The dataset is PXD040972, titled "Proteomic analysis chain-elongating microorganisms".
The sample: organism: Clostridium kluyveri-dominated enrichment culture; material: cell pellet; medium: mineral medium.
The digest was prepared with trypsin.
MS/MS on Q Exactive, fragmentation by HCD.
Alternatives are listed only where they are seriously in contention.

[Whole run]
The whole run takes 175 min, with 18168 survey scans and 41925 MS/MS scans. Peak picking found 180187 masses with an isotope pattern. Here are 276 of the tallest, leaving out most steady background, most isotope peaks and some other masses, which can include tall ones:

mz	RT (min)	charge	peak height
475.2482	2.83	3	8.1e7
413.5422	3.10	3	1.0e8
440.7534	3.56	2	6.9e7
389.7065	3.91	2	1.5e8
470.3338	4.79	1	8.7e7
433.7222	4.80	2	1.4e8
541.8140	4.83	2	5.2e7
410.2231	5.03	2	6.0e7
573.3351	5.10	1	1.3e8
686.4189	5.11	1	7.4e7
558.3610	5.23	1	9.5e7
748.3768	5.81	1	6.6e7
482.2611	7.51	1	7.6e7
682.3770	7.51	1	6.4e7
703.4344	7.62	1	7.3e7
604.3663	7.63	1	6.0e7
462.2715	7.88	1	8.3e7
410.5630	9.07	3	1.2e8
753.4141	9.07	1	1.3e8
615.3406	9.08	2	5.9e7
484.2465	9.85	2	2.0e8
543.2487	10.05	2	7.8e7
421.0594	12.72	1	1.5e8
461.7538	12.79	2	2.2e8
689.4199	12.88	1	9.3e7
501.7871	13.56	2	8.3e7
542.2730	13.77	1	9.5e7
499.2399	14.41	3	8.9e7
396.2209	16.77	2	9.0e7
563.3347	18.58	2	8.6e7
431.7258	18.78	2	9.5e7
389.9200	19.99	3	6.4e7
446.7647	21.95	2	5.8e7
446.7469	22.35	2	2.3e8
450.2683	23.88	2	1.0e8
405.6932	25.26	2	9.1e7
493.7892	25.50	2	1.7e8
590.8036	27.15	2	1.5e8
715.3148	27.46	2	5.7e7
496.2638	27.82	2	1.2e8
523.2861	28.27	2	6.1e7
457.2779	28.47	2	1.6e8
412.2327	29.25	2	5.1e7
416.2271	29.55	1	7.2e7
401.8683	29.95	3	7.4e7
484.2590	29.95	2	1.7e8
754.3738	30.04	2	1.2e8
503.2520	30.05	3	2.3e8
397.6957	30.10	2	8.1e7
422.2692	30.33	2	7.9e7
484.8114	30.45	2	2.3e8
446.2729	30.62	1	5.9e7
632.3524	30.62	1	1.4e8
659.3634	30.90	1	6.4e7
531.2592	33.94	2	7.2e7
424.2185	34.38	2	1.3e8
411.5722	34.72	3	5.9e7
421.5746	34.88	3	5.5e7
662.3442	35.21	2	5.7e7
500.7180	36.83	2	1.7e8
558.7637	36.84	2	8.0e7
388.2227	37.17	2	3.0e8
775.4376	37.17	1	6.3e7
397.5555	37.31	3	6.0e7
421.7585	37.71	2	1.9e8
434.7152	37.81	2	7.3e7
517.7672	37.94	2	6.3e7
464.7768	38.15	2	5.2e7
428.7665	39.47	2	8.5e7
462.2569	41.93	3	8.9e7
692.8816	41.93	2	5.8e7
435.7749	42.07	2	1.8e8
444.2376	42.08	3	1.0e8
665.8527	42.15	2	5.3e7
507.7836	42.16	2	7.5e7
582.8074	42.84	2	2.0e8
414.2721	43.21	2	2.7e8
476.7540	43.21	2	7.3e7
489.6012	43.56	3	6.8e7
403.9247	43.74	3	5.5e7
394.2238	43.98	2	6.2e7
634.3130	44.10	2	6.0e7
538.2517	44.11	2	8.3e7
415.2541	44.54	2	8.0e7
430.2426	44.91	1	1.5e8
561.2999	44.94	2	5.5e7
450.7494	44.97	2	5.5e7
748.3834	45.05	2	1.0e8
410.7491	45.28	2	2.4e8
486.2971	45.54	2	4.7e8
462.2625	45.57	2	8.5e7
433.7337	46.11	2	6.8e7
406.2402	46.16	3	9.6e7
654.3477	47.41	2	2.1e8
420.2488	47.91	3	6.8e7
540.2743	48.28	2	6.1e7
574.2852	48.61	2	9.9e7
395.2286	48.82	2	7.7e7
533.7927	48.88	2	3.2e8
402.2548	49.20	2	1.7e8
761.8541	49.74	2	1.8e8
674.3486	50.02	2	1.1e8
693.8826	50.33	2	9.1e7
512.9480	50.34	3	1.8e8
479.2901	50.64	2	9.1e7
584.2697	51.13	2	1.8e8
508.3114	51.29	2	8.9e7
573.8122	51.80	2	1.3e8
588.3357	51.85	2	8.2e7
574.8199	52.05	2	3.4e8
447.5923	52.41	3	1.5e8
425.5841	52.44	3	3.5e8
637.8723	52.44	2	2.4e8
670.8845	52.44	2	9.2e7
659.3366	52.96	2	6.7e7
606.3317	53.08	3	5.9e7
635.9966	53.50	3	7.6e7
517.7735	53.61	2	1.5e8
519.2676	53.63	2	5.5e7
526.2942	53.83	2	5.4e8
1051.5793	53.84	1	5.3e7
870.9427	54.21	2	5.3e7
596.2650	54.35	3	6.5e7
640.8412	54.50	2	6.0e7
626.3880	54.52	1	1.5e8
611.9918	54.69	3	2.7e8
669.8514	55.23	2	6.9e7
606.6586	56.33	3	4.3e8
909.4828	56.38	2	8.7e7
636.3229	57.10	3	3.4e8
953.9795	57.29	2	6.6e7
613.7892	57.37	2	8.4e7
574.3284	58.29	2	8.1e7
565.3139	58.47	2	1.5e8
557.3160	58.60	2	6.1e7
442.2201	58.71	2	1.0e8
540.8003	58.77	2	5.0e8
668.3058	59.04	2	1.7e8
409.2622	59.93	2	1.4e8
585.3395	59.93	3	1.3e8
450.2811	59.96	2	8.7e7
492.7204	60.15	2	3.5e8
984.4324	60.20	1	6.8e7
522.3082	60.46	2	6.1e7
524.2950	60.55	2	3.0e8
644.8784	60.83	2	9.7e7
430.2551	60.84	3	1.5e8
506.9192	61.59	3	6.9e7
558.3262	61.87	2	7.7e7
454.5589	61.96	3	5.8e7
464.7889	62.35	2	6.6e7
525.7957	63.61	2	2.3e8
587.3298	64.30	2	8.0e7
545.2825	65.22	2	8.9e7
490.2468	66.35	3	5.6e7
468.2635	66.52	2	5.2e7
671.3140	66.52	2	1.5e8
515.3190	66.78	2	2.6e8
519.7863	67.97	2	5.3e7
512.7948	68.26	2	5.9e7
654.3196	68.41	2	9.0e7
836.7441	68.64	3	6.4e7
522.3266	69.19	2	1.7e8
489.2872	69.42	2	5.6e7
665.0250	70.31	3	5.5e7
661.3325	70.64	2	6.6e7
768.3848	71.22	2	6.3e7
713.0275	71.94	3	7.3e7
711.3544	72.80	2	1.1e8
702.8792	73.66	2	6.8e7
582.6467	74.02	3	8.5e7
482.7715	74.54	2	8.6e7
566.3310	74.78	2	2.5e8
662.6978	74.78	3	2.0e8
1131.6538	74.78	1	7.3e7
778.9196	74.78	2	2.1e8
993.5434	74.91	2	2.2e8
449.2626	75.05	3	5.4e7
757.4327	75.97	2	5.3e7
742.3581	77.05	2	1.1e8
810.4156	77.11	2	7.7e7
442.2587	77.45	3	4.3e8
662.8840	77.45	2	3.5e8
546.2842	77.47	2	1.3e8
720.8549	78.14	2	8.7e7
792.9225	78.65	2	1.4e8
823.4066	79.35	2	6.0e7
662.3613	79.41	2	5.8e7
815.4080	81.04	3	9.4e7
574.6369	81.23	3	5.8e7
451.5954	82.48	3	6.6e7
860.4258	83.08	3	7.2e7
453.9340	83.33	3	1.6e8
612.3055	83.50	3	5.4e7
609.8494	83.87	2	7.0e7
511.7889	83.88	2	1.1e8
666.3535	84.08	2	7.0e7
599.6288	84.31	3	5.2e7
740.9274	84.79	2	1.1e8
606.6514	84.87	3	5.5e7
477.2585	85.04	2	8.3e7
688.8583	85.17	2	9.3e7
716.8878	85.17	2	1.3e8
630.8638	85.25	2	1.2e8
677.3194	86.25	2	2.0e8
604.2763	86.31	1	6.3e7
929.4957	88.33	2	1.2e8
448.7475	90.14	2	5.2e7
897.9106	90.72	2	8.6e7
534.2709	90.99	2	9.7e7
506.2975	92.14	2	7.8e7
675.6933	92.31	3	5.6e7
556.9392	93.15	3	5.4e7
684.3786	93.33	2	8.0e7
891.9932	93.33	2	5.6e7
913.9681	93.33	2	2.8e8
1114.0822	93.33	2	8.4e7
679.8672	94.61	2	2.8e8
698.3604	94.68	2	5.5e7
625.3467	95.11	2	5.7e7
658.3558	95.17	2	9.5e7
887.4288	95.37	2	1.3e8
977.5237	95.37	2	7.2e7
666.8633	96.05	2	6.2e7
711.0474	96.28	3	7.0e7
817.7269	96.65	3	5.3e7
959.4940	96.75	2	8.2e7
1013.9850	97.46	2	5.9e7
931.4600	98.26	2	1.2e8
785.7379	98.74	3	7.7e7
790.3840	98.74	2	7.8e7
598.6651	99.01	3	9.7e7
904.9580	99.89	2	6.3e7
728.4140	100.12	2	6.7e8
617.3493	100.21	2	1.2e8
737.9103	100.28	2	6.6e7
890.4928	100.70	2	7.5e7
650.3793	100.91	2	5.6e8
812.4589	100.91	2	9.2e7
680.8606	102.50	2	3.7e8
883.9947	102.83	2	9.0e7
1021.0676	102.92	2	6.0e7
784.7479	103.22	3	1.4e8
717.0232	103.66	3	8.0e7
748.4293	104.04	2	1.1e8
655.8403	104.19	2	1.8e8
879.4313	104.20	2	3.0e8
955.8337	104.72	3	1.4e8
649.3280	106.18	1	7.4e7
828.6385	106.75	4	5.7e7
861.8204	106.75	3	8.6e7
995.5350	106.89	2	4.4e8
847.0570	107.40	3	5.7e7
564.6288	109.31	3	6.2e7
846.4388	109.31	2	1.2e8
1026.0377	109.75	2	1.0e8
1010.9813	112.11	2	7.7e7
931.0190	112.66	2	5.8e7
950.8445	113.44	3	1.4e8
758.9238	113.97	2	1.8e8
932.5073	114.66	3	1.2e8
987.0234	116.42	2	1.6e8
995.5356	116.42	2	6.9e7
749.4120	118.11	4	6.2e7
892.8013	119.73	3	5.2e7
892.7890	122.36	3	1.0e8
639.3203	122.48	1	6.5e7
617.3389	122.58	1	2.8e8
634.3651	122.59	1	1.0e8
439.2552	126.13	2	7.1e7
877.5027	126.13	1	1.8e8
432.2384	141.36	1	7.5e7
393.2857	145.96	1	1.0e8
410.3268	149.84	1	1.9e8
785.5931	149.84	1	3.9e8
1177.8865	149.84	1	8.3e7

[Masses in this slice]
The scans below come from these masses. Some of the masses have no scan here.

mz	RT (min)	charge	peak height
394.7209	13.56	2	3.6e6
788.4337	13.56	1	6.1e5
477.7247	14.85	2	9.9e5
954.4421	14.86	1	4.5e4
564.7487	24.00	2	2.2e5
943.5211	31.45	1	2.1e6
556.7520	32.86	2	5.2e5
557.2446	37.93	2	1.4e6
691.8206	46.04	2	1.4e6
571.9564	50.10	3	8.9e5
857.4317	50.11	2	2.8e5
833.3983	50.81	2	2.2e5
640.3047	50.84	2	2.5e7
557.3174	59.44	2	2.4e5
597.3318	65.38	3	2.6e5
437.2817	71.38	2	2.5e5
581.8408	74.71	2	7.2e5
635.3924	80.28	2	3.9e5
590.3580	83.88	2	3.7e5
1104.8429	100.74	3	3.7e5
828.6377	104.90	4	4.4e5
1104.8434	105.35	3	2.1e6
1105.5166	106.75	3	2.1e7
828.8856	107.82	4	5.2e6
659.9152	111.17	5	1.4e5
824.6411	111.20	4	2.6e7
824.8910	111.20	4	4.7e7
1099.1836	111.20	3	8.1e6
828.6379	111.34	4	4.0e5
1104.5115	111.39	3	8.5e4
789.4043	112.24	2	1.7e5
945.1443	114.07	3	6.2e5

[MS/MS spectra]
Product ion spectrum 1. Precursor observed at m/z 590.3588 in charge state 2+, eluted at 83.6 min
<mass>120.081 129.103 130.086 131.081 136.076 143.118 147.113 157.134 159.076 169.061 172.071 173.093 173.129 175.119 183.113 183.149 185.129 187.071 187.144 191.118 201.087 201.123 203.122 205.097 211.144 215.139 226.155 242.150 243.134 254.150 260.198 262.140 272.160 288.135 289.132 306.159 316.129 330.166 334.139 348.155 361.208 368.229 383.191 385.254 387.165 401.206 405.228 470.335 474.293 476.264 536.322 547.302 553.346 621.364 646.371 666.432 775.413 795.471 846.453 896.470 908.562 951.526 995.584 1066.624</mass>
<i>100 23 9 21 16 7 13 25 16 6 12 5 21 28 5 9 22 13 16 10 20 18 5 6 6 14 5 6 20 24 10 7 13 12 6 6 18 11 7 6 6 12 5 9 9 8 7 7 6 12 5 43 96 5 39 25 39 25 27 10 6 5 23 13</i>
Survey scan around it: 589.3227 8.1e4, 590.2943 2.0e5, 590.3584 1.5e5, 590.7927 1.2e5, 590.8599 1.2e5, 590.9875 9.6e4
Best hit: IASLEIPAPIR - confident
Peak identities: a2 (157.13), y1 (175.12), b2 (185.13), b3-H2O (254.15), b3 (272.16), int SLE (330.17), y3-NH3 (368.23), y3 (385.25), int ASLE (401.21), y5-NH3 (536.32), y5 (553.35), y6 (666.43), b8 (795.47), y8 (908.56), y9 (995.58), y10 (1066.62)

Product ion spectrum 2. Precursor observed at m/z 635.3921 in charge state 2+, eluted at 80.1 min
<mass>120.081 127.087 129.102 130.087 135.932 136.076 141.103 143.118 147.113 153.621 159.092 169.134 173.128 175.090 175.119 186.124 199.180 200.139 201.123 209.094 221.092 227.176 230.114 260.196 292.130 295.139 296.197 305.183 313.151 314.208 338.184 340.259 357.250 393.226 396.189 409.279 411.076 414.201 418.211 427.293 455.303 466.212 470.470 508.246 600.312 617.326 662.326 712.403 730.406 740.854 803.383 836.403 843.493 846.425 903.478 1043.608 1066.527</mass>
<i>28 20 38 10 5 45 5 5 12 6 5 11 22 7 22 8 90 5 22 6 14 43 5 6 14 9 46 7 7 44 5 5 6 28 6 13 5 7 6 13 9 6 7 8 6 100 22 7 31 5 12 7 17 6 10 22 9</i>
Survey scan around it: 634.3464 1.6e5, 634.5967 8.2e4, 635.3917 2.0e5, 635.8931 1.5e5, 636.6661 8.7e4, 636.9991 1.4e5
Best hit: IISIILPSQTGK - confident
Peak identities: y1-H2O (129.10), y1-NH3 (130.09), y1 (147.11), int IS-CO (173.13), y2-H2O (186.12), a2 (199.18), int IS (201.12), b2 (227.18), int QT (230.11), int PSQ-H2O (295.14), b3-H2O (296.20), y3 (305.18), int PSQ (313.15), b3 (314.21), int IIL (340.26), b4-H2O (409.28), int PSQT (414.20), b4 (427.29), y6 (617.33), y7-H2O (712.40), y7 (730.41), y8 (843.49), y10 (1043.61)

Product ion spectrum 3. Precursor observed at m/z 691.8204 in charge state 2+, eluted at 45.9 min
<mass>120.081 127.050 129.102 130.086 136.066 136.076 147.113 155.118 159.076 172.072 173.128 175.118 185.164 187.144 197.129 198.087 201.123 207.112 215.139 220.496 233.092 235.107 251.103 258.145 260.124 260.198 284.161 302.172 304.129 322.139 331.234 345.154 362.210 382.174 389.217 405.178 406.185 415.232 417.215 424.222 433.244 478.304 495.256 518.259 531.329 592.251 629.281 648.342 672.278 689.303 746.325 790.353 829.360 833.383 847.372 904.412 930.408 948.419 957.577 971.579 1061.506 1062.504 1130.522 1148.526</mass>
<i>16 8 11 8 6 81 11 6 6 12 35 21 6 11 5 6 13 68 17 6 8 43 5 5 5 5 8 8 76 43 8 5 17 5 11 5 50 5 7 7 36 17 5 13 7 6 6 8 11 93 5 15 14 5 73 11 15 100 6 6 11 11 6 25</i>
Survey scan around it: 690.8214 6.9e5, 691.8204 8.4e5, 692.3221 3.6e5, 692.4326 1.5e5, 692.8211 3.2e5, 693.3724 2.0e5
Best hit: AYSITGTPADC(cam)AR - confident
Peak identities: immonium Y (136.08), int TG (159.08), int SI-CO (173.13), y1 (175.12), int IT-CO (187.14), int IT-H2O (197.13), int SI (201.12), a2 (207.11), int IT (215.14), int YS-H2O (233.09), b2 (235.11), int YS (251.10), int TGT (260.12), int SIT-H2O (284.16), int SIT (302.17), b3-H2O (304.13), b3 (322.14), y6++ (345.15), y3 (406.19), b4-H2O (417.22), b5-H2O (518.26), y5 (592.25), y6-NH3 (672.28), y6 (689.30), y7 (790.35), y8-H2O (829.36), y8 (847.37), y9-H2O (930.41), y9 (948.42), y10 (1061.51), y10 isotope (1062.50), y11-H2O (1130.52), y11 (1148.53)

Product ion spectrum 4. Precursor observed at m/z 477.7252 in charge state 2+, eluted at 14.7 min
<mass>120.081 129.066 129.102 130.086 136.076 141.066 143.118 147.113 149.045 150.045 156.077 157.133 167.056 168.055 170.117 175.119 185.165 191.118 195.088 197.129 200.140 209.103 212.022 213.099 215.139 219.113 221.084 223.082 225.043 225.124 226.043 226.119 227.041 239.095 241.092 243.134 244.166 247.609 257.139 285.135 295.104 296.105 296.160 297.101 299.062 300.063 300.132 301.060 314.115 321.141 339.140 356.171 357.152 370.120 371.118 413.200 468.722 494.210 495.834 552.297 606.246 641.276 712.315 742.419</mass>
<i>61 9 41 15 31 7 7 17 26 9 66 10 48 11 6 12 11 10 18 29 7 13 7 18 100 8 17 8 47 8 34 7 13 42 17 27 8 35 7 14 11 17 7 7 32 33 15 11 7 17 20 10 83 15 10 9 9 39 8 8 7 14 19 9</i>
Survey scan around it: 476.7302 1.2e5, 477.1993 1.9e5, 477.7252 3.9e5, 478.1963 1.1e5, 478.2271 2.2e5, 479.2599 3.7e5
Best hit: ELAFHGSGH - confident
Peak identities: immonium F (120.08), y1 (156.08), int AF-CO (191.12), y2-H2O (195.09), y2 (213.10), a2 (215.14), int AF (219.11), b2-H2O (225.12), b2 (243.13), y5++ (247.61), int FH-CO (257.14), int FH (285.14), b3-H2O (296.16), y3 (300.13), y6++ (321.14), y4-H2O (339.14), int AFH (356.17), y4 (357.15), y8++ (413.20), parent-H2O++ (468.72), y5 (494.21), y6 (641.28), y7 (712.32)

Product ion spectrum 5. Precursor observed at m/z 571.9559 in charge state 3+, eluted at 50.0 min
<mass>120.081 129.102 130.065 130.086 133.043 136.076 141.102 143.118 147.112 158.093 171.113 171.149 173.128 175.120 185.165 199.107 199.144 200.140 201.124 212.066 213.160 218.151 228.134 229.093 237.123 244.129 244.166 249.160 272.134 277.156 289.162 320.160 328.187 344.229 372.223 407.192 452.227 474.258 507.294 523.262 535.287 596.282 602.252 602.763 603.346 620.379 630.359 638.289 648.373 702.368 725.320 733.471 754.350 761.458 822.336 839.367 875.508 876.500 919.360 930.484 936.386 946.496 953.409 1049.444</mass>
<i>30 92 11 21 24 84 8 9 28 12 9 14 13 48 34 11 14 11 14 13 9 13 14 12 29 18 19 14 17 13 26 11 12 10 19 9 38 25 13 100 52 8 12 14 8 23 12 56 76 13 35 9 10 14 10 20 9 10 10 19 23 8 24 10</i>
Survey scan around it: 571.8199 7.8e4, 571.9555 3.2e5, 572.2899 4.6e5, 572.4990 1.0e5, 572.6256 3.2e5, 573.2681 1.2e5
Best hit: KSGVYILNNSDAYNR - confident
Peak identities: immonium Y (136.08), y1-NH3 (158.09), y1 (175.12), b2-NH3 (199.11), int LN-CO (200.14), int LN (228.13), int NN (229.09), int SGV (244.13), int YI-CO (249.16), y2-NH3 (272.13), int YI (277.16), y2 (289.16), int GVY (320.16), a4 (344.23), b4 (372.22), int SGVY (407.19), y3 (452.23), a5 (507.29), y4 (523.26), b5 (535.29), a6 (620.38), b6-H2O (630.36), y5 (638.29), b6 (648.37), y6 (725.32), b7 (761.46), y7-NH3 (822.34), y7 (839.37), b8 (875.51), y8-NH3 (936.39), y8 (953.41)

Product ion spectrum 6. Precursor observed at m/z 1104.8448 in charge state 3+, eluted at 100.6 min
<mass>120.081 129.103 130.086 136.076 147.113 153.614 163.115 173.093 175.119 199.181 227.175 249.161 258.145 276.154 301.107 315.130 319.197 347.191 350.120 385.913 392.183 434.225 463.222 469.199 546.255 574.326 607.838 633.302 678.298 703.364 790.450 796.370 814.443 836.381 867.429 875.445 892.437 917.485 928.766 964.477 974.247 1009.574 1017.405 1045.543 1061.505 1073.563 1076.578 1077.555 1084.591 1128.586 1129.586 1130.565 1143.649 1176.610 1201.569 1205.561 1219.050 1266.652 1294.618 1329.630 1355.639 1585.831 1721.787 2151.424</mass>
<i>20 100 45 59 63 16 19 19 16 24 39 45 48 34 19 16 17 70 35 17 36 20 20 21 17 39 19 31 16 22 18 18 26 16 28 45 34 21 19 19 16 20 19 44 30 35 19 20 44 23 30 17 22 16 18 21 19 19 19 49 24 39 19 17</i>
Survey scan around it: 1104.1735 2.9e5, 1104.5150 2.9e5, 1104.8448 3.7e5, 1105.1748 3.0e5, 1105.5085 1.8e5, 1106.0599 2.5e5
Best hit: IYDAMLHDGLIDSFN(deam)NYHM(ox)GITAENIAEK - unlikely; alternatively IYDAMLHDGLIDSFNN(deam)YHM(ox)GITAENIAEK - unlikely; alternatively IYDAMLHDGLIDSFNNYHM(ox)GITAENIAEK via the M+1 peak - unlikely; alternatively IYDAM(ox)LHDGLIDSFNNYHMGITAENIAEK via the M+1 peak - unlikely
Peak identities, assuming the first: immonium F (120.08), y1-H2O (129.10), y1-NH3 (130.09), immonium Y (136.08), y1 (147.11), a2 (249.16), y2-H2O (258.15), y2 (276.15), int AEN (315.13), y3 (347.19), b3 (392.18), b4 (463.22), y5 (574.33), y6 (703.36), b14++ (796.37), y8 (875.45), y10 (1045.54), y11-CH4SO (1128.59), y11-CH4SO isotope (1129.59), y12 (1329.63), y15 (1721.79)

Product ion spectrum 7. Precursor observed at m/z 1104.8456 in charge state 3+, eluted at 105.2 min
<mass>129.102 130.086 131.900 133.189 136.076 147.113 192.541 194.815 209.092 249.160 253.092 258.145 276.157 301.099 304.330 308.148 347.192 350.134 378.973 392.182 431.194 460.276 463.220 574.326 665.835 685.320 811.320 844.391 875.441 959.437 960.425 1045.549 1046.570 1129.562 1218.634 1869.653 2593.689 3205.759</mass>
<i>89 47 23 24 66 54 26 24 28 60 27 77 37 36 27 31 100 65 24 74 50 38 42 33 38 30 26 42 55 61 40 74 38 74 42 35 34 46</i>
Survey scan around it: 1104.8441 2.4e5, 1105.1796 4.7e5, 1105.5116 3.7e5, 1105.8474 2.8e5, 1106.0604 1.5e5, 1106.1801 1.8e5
Best hit: IYDAMLHDGLIDSFNN(deam)YHM(ox)GITAENIAEK - unlikely; alternatively IYDAMLHDGLIDSFN(deam)NYHM(ox)GITAENIAEK - unlikely; alternatively IYDAMLHDGLIDSFNNYHM(ox)GITAENIAEK via the M+1 peak - unlikely
A deamidated peptide is hard to tell from a heavier isotope of the unmodified one.
Peak identities, assuming the first: y1-H2O (129.10), y1-NH3 (130.09), immonium Y (136.08), y1 (147.11), a2 (249.16), int HD (253.09), y2-H2O (258.15), y2 (276.16), y3 (347.19), int YDA (350.13), b3 (392.18), int DAML (431.19), y4 (460.28), b4 (463.22), y5 (574.33), b7 (844.39), y8 (875.44), b8 (959.44), y10 (1045.55)

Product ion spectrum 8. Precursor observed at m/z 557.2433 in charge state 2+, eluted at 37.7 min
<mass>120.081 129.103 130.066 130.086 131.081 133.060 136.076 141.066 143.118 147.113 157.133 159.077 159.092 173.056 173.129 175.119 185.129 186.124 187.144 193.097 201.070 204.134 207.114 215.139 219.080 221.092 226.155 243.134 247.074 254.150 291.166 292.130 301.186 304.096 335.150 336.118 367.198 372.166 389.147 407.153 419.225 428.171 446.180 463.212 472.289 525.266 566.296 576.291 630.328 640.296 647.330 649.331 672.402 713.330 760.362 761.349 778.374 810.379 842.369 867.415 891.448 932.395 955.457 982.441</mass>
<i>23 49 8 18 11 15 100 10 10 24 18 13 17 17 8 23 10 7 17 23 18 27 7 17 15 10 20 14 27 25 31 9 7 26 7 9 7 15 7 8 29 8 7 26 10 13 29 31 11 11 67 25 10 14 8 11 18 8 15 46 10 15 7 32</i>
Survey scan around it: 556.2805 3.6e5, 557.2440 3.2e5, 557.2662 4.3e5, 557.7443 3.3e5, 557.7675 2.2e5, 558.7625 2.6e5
Best hit: MN(deam)GYAIQC(cam)R - confident
Peak identities: immonium Y (136.08), y1 (175.12), a2 (219.08), b2 (247.07), int GYA (292.13), b3 (304.10), y2 (335.15), int N(deam)GY (336.12), int N(deam)GYA (407.15), y3-NH3 (446.18), y3 (463.21), y4 (576.29), y5 (647.33), y7 (867.42), y8 (982.44)

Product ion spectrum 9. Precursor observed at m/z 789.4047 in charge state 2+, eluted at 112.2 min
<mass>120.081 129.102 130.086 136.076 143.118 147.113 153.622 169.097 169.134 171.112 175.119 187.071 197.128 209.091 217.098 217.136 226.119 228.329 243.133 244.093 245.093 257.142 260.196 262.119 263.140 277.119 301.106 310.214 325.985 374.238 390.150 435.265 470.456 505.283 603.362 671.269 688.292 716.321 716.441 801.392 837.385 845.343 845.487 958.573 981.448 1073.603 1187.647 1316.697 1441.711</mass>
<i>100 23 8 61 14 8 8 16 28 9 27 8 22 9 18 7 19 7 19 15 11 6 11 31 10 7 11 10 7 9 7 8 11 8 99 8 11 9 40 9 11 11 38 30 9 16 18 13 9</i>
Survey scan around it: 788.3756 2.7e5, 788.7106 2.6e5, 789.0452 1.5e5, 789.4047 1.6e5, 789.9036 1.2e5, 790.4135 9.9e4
Best hit: FNENDLEIPAFLR - confident
Peak identities: immonium F (120.08), int PA (169.10), y1 (175.12), int LE (243.13), int NE (244.09), b2-NH3 (245.09), b2 (262.12), y3 (435.27), y5 (603.36), y6 (716.44), b7-NH3 (845.34), y7 (845.49), y8 (958.57), y9 (1073.60), y10 (1187.65), y11 (1316.70)

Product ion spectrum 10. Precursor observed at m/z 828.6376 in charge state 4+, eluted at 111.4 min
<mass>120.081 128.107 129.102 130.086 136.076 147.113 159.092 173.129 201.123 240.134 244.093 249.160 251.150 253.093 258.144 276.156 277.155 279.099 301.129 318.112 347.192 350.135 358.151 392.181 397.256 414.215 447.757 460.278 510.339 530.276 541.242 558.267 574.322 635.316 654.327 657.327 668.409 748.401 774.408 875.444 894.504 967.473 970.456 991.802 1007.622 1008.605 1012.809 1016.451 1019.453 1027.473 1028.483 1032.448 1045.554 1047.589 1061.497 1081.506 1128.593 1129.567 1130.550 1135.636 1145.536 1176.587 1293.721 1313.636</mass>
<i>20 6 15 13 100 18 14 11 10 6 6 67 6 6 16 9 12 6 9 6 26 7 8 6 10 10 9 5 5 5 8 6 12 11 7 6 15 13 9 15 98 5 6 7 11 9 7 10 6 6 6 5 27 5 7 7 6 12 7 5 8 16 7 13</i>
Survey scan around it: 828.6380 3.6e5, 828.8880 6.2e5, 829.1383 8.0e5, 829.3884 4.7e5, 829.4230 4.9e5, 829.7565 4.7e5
Best hit: IYDAM(ox)LHDGLIDSFNNYHMGITAENIAEK - confident
Peak identities: immonium F (120.08), y1-H2O (129.10), y1-NH3 (130.09), immonium Y (136.08), y1 (147.11), int EN (244.09), a2 (249.16), int LH (251.15), int HD (253.09), y2-H2O (258.14), y2 (276.16), b2 (277.16), int YD (279.10), int YH (301.13), y3 (347.19), int YDA (350.14), b3 (392.18), y4 (460.28), y5 (574.32), y12++ (657.33), y7 (774.41), y8 (875.44), b27+++ (1012.81), y18++ (1027.47), b9 (1032.45), y10 (1045.55), b10 (1145.54), y11 (1176.59), y12 (1313.64)

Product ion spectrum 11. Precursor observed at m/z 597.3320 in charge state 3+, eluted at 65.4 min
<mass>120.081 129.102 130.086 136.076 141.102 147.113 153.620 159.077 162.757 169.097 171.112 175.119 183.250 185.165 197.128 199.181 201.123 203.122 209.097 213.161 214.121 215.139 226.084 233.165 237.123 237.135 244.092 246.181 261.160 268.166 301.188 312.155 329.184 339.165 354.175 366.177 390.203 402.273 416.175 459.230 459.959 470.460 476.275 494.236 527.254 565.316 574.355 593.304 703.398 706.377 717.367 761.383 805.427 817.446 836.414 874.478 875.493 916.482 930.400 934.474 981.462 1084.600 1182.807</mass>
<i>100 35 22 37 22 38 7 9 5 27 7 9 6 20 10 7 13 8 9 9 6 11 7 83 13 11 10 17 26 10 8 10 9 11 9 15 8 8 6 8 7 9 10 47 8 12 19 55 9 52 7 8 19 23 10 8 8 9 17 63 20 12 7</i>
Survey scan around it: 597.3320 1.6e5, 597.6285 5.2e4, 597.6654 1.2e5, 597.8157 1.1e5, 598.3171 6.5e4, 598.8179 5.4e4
Best hit: VHEQVIPAVNEATGVVK - confident
Peak identities: y1-H2O (129.10), y1-NH3 (130.09), y1 (147.11), b2 (237.14), y2 (246.18), int PAV (268.17), int ATGV (329.18), b3 (366.18), y4 (402.27), int NEAT (416.18), b4 (494.24), y6 (574.36), b5 (593.30), y7 (703.40), y8 (817.45), b8 (874.48), y11 (1084.60)

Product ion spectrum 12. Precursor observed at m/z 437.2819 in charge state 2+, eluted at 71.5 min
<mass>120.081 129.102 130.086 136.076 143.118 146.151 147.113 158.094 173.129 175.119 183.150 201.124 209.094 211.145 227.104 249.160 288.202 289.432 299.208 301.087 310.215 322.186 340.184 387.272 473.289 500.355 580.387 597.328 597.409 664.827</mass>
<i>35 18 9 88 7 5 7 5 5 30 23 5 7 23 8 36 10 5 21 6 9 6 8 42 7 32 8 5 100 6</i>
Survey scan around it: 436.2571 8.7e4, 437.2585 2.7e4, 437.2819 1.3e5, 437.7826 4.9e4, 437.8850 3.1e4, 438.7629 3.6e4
Best hit: YLPLVIR - probable
Peak identities: immonium Y (136.08), y1-NH3 (158.09), y1 (175.12), int LP-CO (183.15), int LP (211.15), a2 (249.16), y2 (288.20), y5++ (299.21), int PLV (310.22), y3 (387.27), y4 (500.36), y5-NH3 (580.39), y5 (597.41)

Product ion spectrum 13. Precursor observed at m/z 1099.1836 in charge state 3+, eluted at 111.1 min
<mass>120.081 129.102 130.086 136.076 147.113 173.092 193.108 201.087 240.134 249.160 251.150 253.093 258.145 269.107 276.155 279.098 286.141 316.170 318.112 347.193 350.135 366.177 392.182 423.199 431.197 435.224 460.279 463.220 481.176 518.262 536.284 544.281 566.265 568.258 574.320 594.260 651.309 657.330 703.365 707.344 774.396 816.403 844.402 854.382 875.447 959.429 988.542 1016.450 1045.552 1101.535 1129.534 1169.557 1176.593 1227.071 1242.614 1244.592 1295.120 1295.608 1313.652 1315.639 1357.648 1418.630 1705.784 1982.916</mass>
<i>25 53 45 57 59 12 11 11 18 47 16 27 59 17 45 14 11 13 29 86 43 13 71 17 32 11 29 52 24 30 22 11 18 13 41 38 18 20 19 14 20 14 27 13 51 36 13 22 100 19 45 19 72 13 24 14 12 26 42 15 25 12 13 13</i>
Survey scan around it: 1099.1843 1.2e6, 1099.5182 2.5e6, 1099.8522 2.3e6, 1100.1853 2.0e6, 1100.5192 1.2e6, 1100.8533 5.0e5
Relative to scan 10, the neutral mass is about 15.99 Da lighter. Recurring here: scan 10's y4, y5, y7, y8, y10, y11, y12 and y12++. Shifted by that mass: scan 10's b9 to 1016.45, b10 to 1129.53.
Best hit: IYDAMLHDGLIDSFNNYHMGITAENIAEK - confident
Peak identities: immonium F (120.08), y1-H2O (129.10), y1-NH3 (130.09), immonium Y (136.08), y1 (147.11), int TA (173.09), int AE (201.09), a2 (249.16), int LH (251.15), int HD (253.09), y2-H2O (258.15), int HM (269.11), y2 (276.16), int YD (279.10), int DGL (286.14), int AML (316.17), int DAM (318.11), y3 (347.19), int YDA (350.14), int LHD (366.18), b3 (392.18), int LHDG (423.20), int DAML (431.20), a4 (435.22), y4 (460.28), b4 (463.22), int YDAM (481.18), a5 (566.27), y5 (574.32), b5 (594.26), y12++ (657.33), y6 (703.37), b6 (707.34), y7 (774.40), a7 (816.40), b7 (844.40), y8 (875.45), b8 (959.43), b9 (1016.45), y10 (1045.55), a10 (1101.54), b10 (1129.53), y11 (1176.59), b11 (1242.61), y12 (1313.65), b12 (1357.65), b25++ (1418.63), b15 (1705.78)

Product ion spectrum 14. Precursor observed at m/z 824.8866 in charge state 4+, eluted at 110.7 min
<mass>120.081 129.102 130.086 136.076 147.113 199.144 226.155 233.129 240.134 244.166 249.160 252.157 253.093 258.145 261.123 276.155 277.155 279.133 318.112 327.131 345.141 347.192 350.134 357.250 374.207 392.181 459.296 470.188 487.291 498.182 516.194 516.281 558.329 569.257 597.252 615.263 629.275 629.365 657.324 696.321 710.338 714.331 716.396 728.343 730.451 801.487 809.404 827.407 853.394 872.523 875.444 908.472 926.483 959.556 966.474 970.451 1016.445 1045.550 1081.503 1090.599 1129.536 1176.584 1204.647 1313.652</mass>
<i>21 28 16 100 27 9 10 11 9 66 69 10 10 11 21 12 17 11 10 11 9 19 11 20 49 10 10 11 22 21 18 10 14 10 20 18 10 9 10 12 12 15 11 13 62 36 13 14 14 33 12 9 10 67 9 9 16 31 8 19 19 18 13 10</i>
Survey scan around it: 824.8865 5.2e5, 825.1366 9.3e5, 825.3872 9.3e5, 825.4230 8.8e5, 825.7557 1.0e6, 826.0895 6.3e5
Best hit: IYDAMLHDGLIDSFNN(deam)YHMGITAENIAEK - possible; alternatively IYDAMLHDGLIDSFN(deam)NYHMGITAENIAEK - possible
Too few site-determining ions to place the modification firmly.
Peak identities, assuming the first: immonium F (120.08), y1-H2O (129.10), y1-NH3 (130.09), immonium Y (136.08), y1 (147.11), a2 (249.16), y2-H2O (258.15), y2 (276.16), b2 (277.16), int DAM (318.11), y3 (347.19), int YDA (350.13), b3 (392.18), y15+++ (569.26), y12++ (657.32), b15++ (853.39), y8 (875.44), y17++ (970.45), b9 (1016.45), y10 (1045.55), b10 (1129.54), y11 (1176.58), y12 (1313.65)

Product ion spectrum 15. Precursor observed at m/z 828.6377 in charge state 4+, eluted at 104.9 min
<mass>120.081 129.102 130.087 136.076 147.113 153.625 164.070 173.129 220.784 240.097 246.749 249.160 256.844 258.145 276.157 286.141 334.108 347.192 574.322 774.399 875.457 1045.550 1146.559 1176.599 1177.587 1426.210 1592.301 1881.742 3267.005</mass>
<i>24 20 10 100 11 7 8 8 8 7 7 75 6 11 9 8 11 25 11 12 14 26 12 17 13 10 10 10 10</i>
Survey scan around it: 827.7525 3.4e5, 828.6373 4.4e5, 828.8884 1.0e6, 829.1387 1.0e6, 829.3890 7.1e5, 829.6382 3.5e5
The same precursor as scan 10, but 6 min earlier. Shared peaks include that scan's y1, y2, y3, y5, y7, y8, y10 and y11.
Best hit: IYDAM(ox)LHDGLIDSFNNYHMGITAENIAEK - probable
Peak identities: immonium F (120.08), y1-H2O (129.10), y1-NH3 (130.09), immonium Y (136.08), y1 (147.11), a2 (249.16), y2-H2O (258.15), y2 (276.16), int DGL (286.14), int DAM(ox) (334.11), y3 (347.19), y5 (574.32), y7 (774.40), y8 (875.46), y10 (1045.55), y11 (1176.60)

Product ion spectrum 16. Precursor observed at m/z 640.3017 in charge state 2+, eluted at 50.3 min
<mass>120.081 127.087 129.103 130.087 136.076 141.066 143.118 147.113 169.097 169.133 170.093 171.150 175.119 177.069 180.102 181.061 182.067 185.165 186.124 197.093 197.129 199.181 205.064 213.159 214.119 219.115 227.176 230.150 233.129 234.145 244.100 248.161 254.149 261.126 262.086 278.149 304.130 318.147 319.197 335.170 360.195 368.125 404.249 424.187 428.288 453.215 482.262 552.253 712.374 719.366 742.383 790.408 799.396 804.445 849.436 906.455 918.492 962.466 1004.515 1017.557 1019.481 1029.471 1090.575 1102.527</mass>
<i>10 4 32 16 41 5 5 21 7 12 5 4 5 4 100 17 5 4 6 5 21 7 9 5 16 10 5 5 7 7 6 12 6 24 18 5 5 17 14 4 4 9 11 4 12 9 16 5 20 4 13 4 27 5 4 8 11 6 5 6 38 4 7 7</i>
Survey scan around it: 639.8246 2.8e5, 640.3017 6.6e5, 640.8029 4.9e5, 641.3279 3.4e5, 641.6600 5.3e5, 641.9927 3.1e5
Best hit: IM(ox)GYGPYYATK - confident
Peak identities: y1-H2O (129.10), y1-NH3 (130.09), immonium Y (136.08), y1 (147.11), b2-CH4SO (197.13), y2-H2O (230.15), a2 (233.13), y2 (248.16), b3-CH4SO (254.15), b2 (261.13), b3 (318.15), y3 (319.20), int M(ox)GY (368.13), int PYY (424.19), y4 (482.26), y6 (742.38), y7 (799.40), y8 (962.47), y9 (1019.48), y10-CH4SO (1102.53)

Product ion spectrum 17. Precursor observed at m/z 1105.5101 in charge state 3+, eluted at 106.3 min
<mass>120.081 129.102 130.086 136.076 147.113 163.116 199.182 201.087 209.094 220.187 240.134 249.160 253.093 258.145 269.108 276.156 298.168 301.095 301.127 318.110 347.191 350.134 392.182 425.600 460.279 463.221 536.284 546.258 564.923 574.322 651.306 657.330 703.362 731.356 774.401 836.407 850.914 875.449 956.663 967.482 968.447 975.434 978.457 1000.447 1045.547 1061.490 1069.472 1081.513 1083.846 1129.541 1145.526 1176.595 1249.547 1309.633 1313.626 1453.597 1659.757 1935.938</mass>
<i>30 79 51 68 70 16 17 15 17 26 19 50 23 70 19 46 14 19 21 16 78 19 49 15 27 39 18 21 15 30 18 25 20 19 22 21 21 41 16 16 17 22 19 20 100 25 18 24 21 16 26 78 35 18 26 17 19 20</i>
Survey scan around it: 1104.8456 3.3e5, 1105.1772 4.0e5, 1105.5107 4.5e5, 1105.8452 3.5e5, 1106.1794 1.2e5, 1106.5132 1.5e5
Best hit: IYDAM(ox)LHDGLIDSFN(deam)NYHMGITAENIAEK via the M+2 peak - possible; alternatively IYDAM(ox)LHDGLIDSFNN(deam)YHMGITAENIAEK via the M+2 peak - possible
Peak identities, assuming the first: immonium F (120.08), y1-H2O (129.10), y1-NH3 (130.09), immonium Y (136.08), y1 (147.11), int AE (201.09), a2 (249.16), int HD (253.09), y2-H2O (258.15), int HM (269.11), y2 (276.16), int YH (301.13), y3 (347.19), int YDA (350.13), b3 (392.18), y4 (460.28), b4 (463.22), b5-CH4SO (546.26), y5 (574.32), y12++ (657.33), y6 (703.36), y7 (774.40), y8 (875.45), b9-CH4SO (968.45), b8 (975.43), b17++ (1000.45), y10 (1045.55), b10 (1145.53), y11 (1176.60), y12 (1313.63)

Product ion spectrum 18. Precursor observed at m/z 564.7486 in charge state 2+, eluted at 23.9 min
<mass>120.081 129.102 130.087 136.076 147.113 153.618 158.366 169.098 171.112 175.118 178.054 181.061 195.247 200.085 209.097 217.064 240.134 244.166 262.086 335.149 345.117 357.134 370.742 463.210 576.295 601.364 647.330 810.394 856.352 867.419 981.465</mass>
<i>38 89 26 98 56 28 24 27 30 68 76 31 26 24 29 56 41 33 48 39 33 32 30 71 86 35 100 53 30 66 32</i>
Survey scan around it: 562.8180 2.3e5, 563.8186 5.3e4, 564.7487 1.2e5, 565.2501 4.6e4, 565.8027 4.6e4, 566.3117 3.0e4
Against scan 8, this peptide measures about 15.01 Da heavier. The peaks in common include that scan's y1, y2, y3, y4, y5 and y7. Moved by the same mass: that scan's b2 to 262.09.
Best hit: M(ox)NGYAIQC(cam)R - confident
Peak identities: immonium Y (136.08), y1 (175.12), b2 (262.09), y2 (335.15), y3 (463.21), y4 (576.30), y5 (647.33), y6 (810.39), y7 (867.42), y8 (981.47)

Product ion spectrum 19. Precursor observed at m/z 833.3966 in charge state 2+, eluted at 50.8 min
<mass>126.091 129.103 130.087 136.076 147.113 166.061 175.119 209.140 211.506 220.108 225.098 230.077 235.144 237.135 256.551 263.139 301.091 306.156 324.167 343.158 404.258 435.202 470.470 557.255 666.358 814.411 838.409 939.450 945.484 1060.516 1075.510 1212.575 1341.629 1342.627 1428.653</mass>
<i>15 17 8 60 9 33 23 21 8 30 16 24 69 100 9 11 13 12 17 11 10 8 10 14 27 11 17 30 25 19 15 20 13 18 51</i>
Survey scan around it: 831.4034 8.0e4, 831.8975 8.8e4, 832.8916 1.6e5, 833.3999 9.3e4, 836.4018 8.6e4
Best hit: VHSEC(cam)LTGDTFGSVR via the M+1 peak - probable
Peak identities: y1 (175.12), a2 (209.14), int HS (225.10), b2 (237.14), b3-H2O (306.16), b3 (324.17), b4-H2O (435.20), y6 (666.36), y8 (838.41), y9 (939.45), y11 (1212.58), y12 (1341.63), y12 isotope (1342.63), y13 (1428.65)

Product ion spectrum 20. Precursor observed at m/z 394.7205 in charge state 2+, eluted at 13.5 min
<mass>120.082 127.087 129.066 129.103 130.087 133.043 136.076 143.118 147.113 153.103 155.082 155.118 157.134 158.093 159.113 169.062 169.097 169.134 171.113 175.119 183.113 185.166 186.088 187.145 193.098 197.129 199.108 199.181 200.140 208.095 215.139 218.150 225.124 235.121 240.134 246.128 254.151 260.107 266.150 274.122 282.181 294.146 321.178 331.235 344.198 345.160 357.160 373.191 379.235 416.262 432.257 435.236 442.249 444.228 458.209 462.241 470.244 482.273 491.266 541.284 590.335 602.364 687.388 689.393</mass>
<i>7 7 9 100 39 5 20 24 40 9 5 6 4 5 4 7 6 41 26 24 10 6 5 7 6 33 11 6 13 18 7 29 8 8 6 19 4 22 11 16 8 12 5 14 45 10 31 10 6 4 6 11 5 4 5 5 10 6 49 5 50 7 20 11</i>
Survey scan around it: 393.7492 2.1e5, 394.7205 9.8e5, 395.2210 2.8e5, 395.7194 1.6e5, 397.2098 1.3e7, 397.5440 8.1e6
Best hit: TPVC(cam)IAK - confident
Peak identities: y1-H2O (129.10), y1-NH3 (130.09), immonium C(cam) (133.04), y1 (147.11), a2 (171.11), b2 (199.11), y2-H2O (200.14), y2 (218.15), y3 (331.24), y6++ (344.20), int C(cam)IA (345.16), int PVC(cam) (357.16), int VC(cam)I (373.19), int VC(cam)IA (444.23), b4 (458.21), int PVC(cam)I (470.24), y4 (491.27), int PVC(cam)IA (541.28), y5 (590.34), y6 (687.39)

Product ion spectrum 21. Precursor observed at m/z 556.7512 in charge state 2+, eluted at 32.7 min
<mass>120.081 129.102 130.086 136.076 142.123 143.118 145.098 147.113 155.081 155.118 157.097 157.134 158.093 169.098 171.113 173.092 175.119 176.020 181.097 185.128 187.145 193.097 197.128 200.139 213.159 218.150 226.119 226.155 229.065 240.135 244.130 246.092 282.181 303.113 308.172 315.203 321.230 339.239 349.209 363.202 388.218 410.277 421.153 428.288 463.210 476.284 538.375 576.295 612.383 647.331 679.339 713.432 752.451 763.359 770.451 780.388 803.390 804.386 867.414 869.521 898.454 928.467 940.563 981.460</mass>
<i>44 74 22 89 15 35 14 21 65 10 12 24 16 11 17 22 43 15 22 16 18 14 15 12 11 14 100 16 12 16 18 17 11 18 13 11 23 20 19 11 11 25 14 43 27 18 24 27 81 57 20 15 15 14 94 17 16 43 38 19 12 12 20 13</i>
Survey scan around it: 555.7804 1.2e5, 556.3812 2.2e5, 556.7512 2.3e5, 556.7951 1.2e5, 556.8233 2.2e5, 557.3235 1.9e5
Compared with scan 8, this peptide measures about 0.98 Da lighter. Shared peaks include that scan's y1, y3, y4, y5 and y7. Moved by the same mass: scan 8's b2 to 246.09, b3 to 303.11, y8 to 981.46.
Best hit: MNGYAIQC(cam)R - confident
Peak identities: immonium Y (136.08), y1-NH3 (158.09), y1 (175.12), b2-NH3 (229.07), b2 (246.09), b3 (303.11), y3 (463.21), y4 (576.30), y5 (647.33), y7 (867.41), y8 (981.46)

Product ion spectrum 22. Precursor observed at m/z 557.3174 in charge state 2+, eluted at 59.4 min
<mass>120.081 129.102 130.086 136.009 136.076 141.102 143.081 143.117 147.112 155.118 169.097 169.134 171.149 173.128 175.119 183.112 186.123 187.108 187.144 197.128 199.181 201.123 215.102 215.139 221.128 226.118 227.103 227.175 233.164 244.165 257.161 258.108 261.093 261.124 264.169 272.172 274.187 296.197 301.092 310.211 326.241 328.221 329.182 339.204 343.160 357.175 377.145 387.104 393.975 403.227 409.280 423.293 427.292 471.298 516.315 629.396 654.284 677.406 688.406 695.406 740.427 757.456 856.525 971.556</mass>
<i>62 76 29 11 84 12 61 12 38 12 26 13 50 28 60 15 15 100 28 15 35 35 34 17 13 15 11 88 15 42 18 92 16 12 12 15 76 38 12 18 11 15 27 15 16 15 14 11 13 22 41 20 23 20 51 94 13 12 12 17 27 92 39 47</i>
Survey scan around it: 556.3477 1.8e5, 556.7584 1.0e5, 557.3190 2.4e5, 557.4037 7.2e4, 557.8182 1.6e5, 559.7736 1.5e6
Best hit: AADVQLIEVR - confident
Peak identities: b2 (143.08), y1 (175.12), y2-NH3 (257.16), b3 (258.11), y2 (274.19), a4 (329.18), int DVQ (343.16), b4 (357.18), y3 (403.23), y4 (516.32), y5 (629.40), y6-NH3 (740.43), y6 (757.46), y7 (856.53), y8 (971.56)

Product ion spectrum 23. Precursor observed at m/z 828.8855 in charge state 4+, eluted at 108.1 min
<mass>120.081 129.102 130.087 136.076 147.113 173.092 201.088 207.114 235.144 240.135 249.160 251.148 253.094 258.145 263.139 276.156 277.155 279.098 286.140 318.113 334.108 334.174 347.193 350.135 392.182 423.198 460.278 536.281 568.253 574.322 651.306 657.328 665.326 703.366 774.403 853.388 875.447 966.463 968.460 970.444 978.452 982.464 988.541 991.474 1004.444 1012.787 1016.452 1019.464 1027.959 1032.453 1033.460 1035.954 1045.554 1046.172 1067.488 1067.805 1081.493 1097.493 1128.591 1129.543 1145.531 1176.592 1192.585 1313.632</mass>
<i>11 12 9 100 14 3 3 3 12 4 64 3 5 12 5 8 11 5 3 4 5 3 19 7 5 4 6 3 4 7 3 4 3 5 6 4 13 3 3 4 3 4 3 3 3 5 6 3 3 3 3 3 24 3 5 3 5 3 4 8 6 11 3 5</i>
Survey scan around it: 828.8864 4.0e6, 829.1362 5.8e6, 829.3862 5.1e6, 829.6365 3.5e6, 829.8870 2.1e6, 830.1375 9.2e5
Best hit: IYDAM(ox)LHDGLIDSFNN(deam)YHMGITAENIAEK - possible; alternatively IYDAM(ox)LHDGLIDSFN(deam)NYHMGITAENIAEK - possible
Too few site-determining ions to place the modification firmly.
Peak identities, assuming the first: immonium F (120.08), y1-H2O (129.10), y1-NH3 (130.09), immonium Y (136.08), y1 (147.11), int TA (173.09), int AE (201.09), a2 (249.16), int LH (251.15), int HD (253.09), y2-H2O (258.15), y2 (276.16), b2 (277.16), int YD (279.10), int DGL (286.14), int DAM(ox) (334.11), y3 (347.19), int YDA (350.14), b3 (392.18), int LHDG (423.20), y4 (460.28), y5 (574.32), y12++ (657.33), y6 (703.37), y7 (774.40), y15++ (853.39), y8 (875.45), y17++ (970.44), y9 (988.54), y27+++ (1012.79), y18++ (1027.96), b9 (1032.45), b9 isotope (1033.46), y10 (1045.55), b10 (1145.53), y11 (1176.59)

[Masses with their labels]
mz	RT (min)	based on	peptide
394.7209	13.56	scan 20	TPVC(cam)IAK
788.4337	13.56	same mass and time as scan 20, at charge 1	TPVC(cam)IAK
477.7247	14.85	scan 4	ELAFHGSGH
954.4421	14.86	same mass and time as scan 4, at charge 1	ELAFHGSGH
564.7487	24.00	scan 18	M(ox)NGYAIQC(cam)R
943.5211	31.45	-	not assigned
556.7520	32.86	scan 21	MNGYAIQC(cam)R
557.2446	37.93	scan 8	MN(deam)GYAIQC(cam)R
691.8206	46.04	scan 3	AYSITGTPADC(cam)AR
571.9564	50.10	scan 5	KSGVYILNNSDAYNR
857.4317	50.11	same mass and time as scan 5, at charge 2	KSGVYILNNSDAYNR
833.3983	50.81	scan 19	VHSEC(cam)LTGDTFGSVR via the M+1 peak
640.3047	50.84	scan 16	IM(ox)GYGPYYATK
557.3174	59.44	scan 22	AADVQLIEVR
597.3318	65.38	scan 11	VHEQVIPAVNEATGVVK
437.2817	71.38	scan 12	YLPLVIR
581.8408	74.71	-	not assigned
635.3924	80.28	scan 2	IISIILPSQTGK
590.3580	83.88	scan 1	IASLEIPAPIR
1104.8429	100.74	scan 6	IYDAMLHDGLIDSFN(deam)NYHM(ox)GITAENIAEK (modification uncertain)
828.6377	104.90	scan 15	IYDAM(ox)LHDGLIDSFNNYHMGITAENIAEK
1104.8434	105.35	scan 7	IYDAMLHDGLIDSFNN(deam)YHM(ox)GITAENIAEK (uncertain)
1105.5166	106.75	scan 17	IYDAM(ox)LHDGLIDSFN(deam)NYHMGITAENIAEK via the M+2 peak (uncertain)
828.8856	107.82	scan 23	IYDAM(ox)LHDGLIDSFNN(deam)YHMGITAENIAEK (site uncertain)
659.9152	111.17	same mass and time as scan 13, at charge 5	IYDAMLHDGLIDSFNNYHMGITAENIAEK
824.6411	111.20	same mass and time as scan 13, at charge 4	IYDAMLHDGLIDSFNNYHMGITAENIAEK
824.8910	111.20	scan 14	IYDAMLHDGLIDSFNN(deam)YHMGITAENIAEK (site uncertain)
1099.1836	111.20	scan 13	IYDAMLHDGLIDSFNNYHMGITAENIAEK
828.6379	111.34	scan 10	IYDAM(ox)LHDGLIDSFNNYHMGITAENIAEK
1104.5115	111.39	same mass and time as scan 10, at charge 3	IYDAM(ox)LHDGLIDSFNNYHMGITAENIAEK
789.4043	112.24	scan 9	FNENDLEIPAFLR
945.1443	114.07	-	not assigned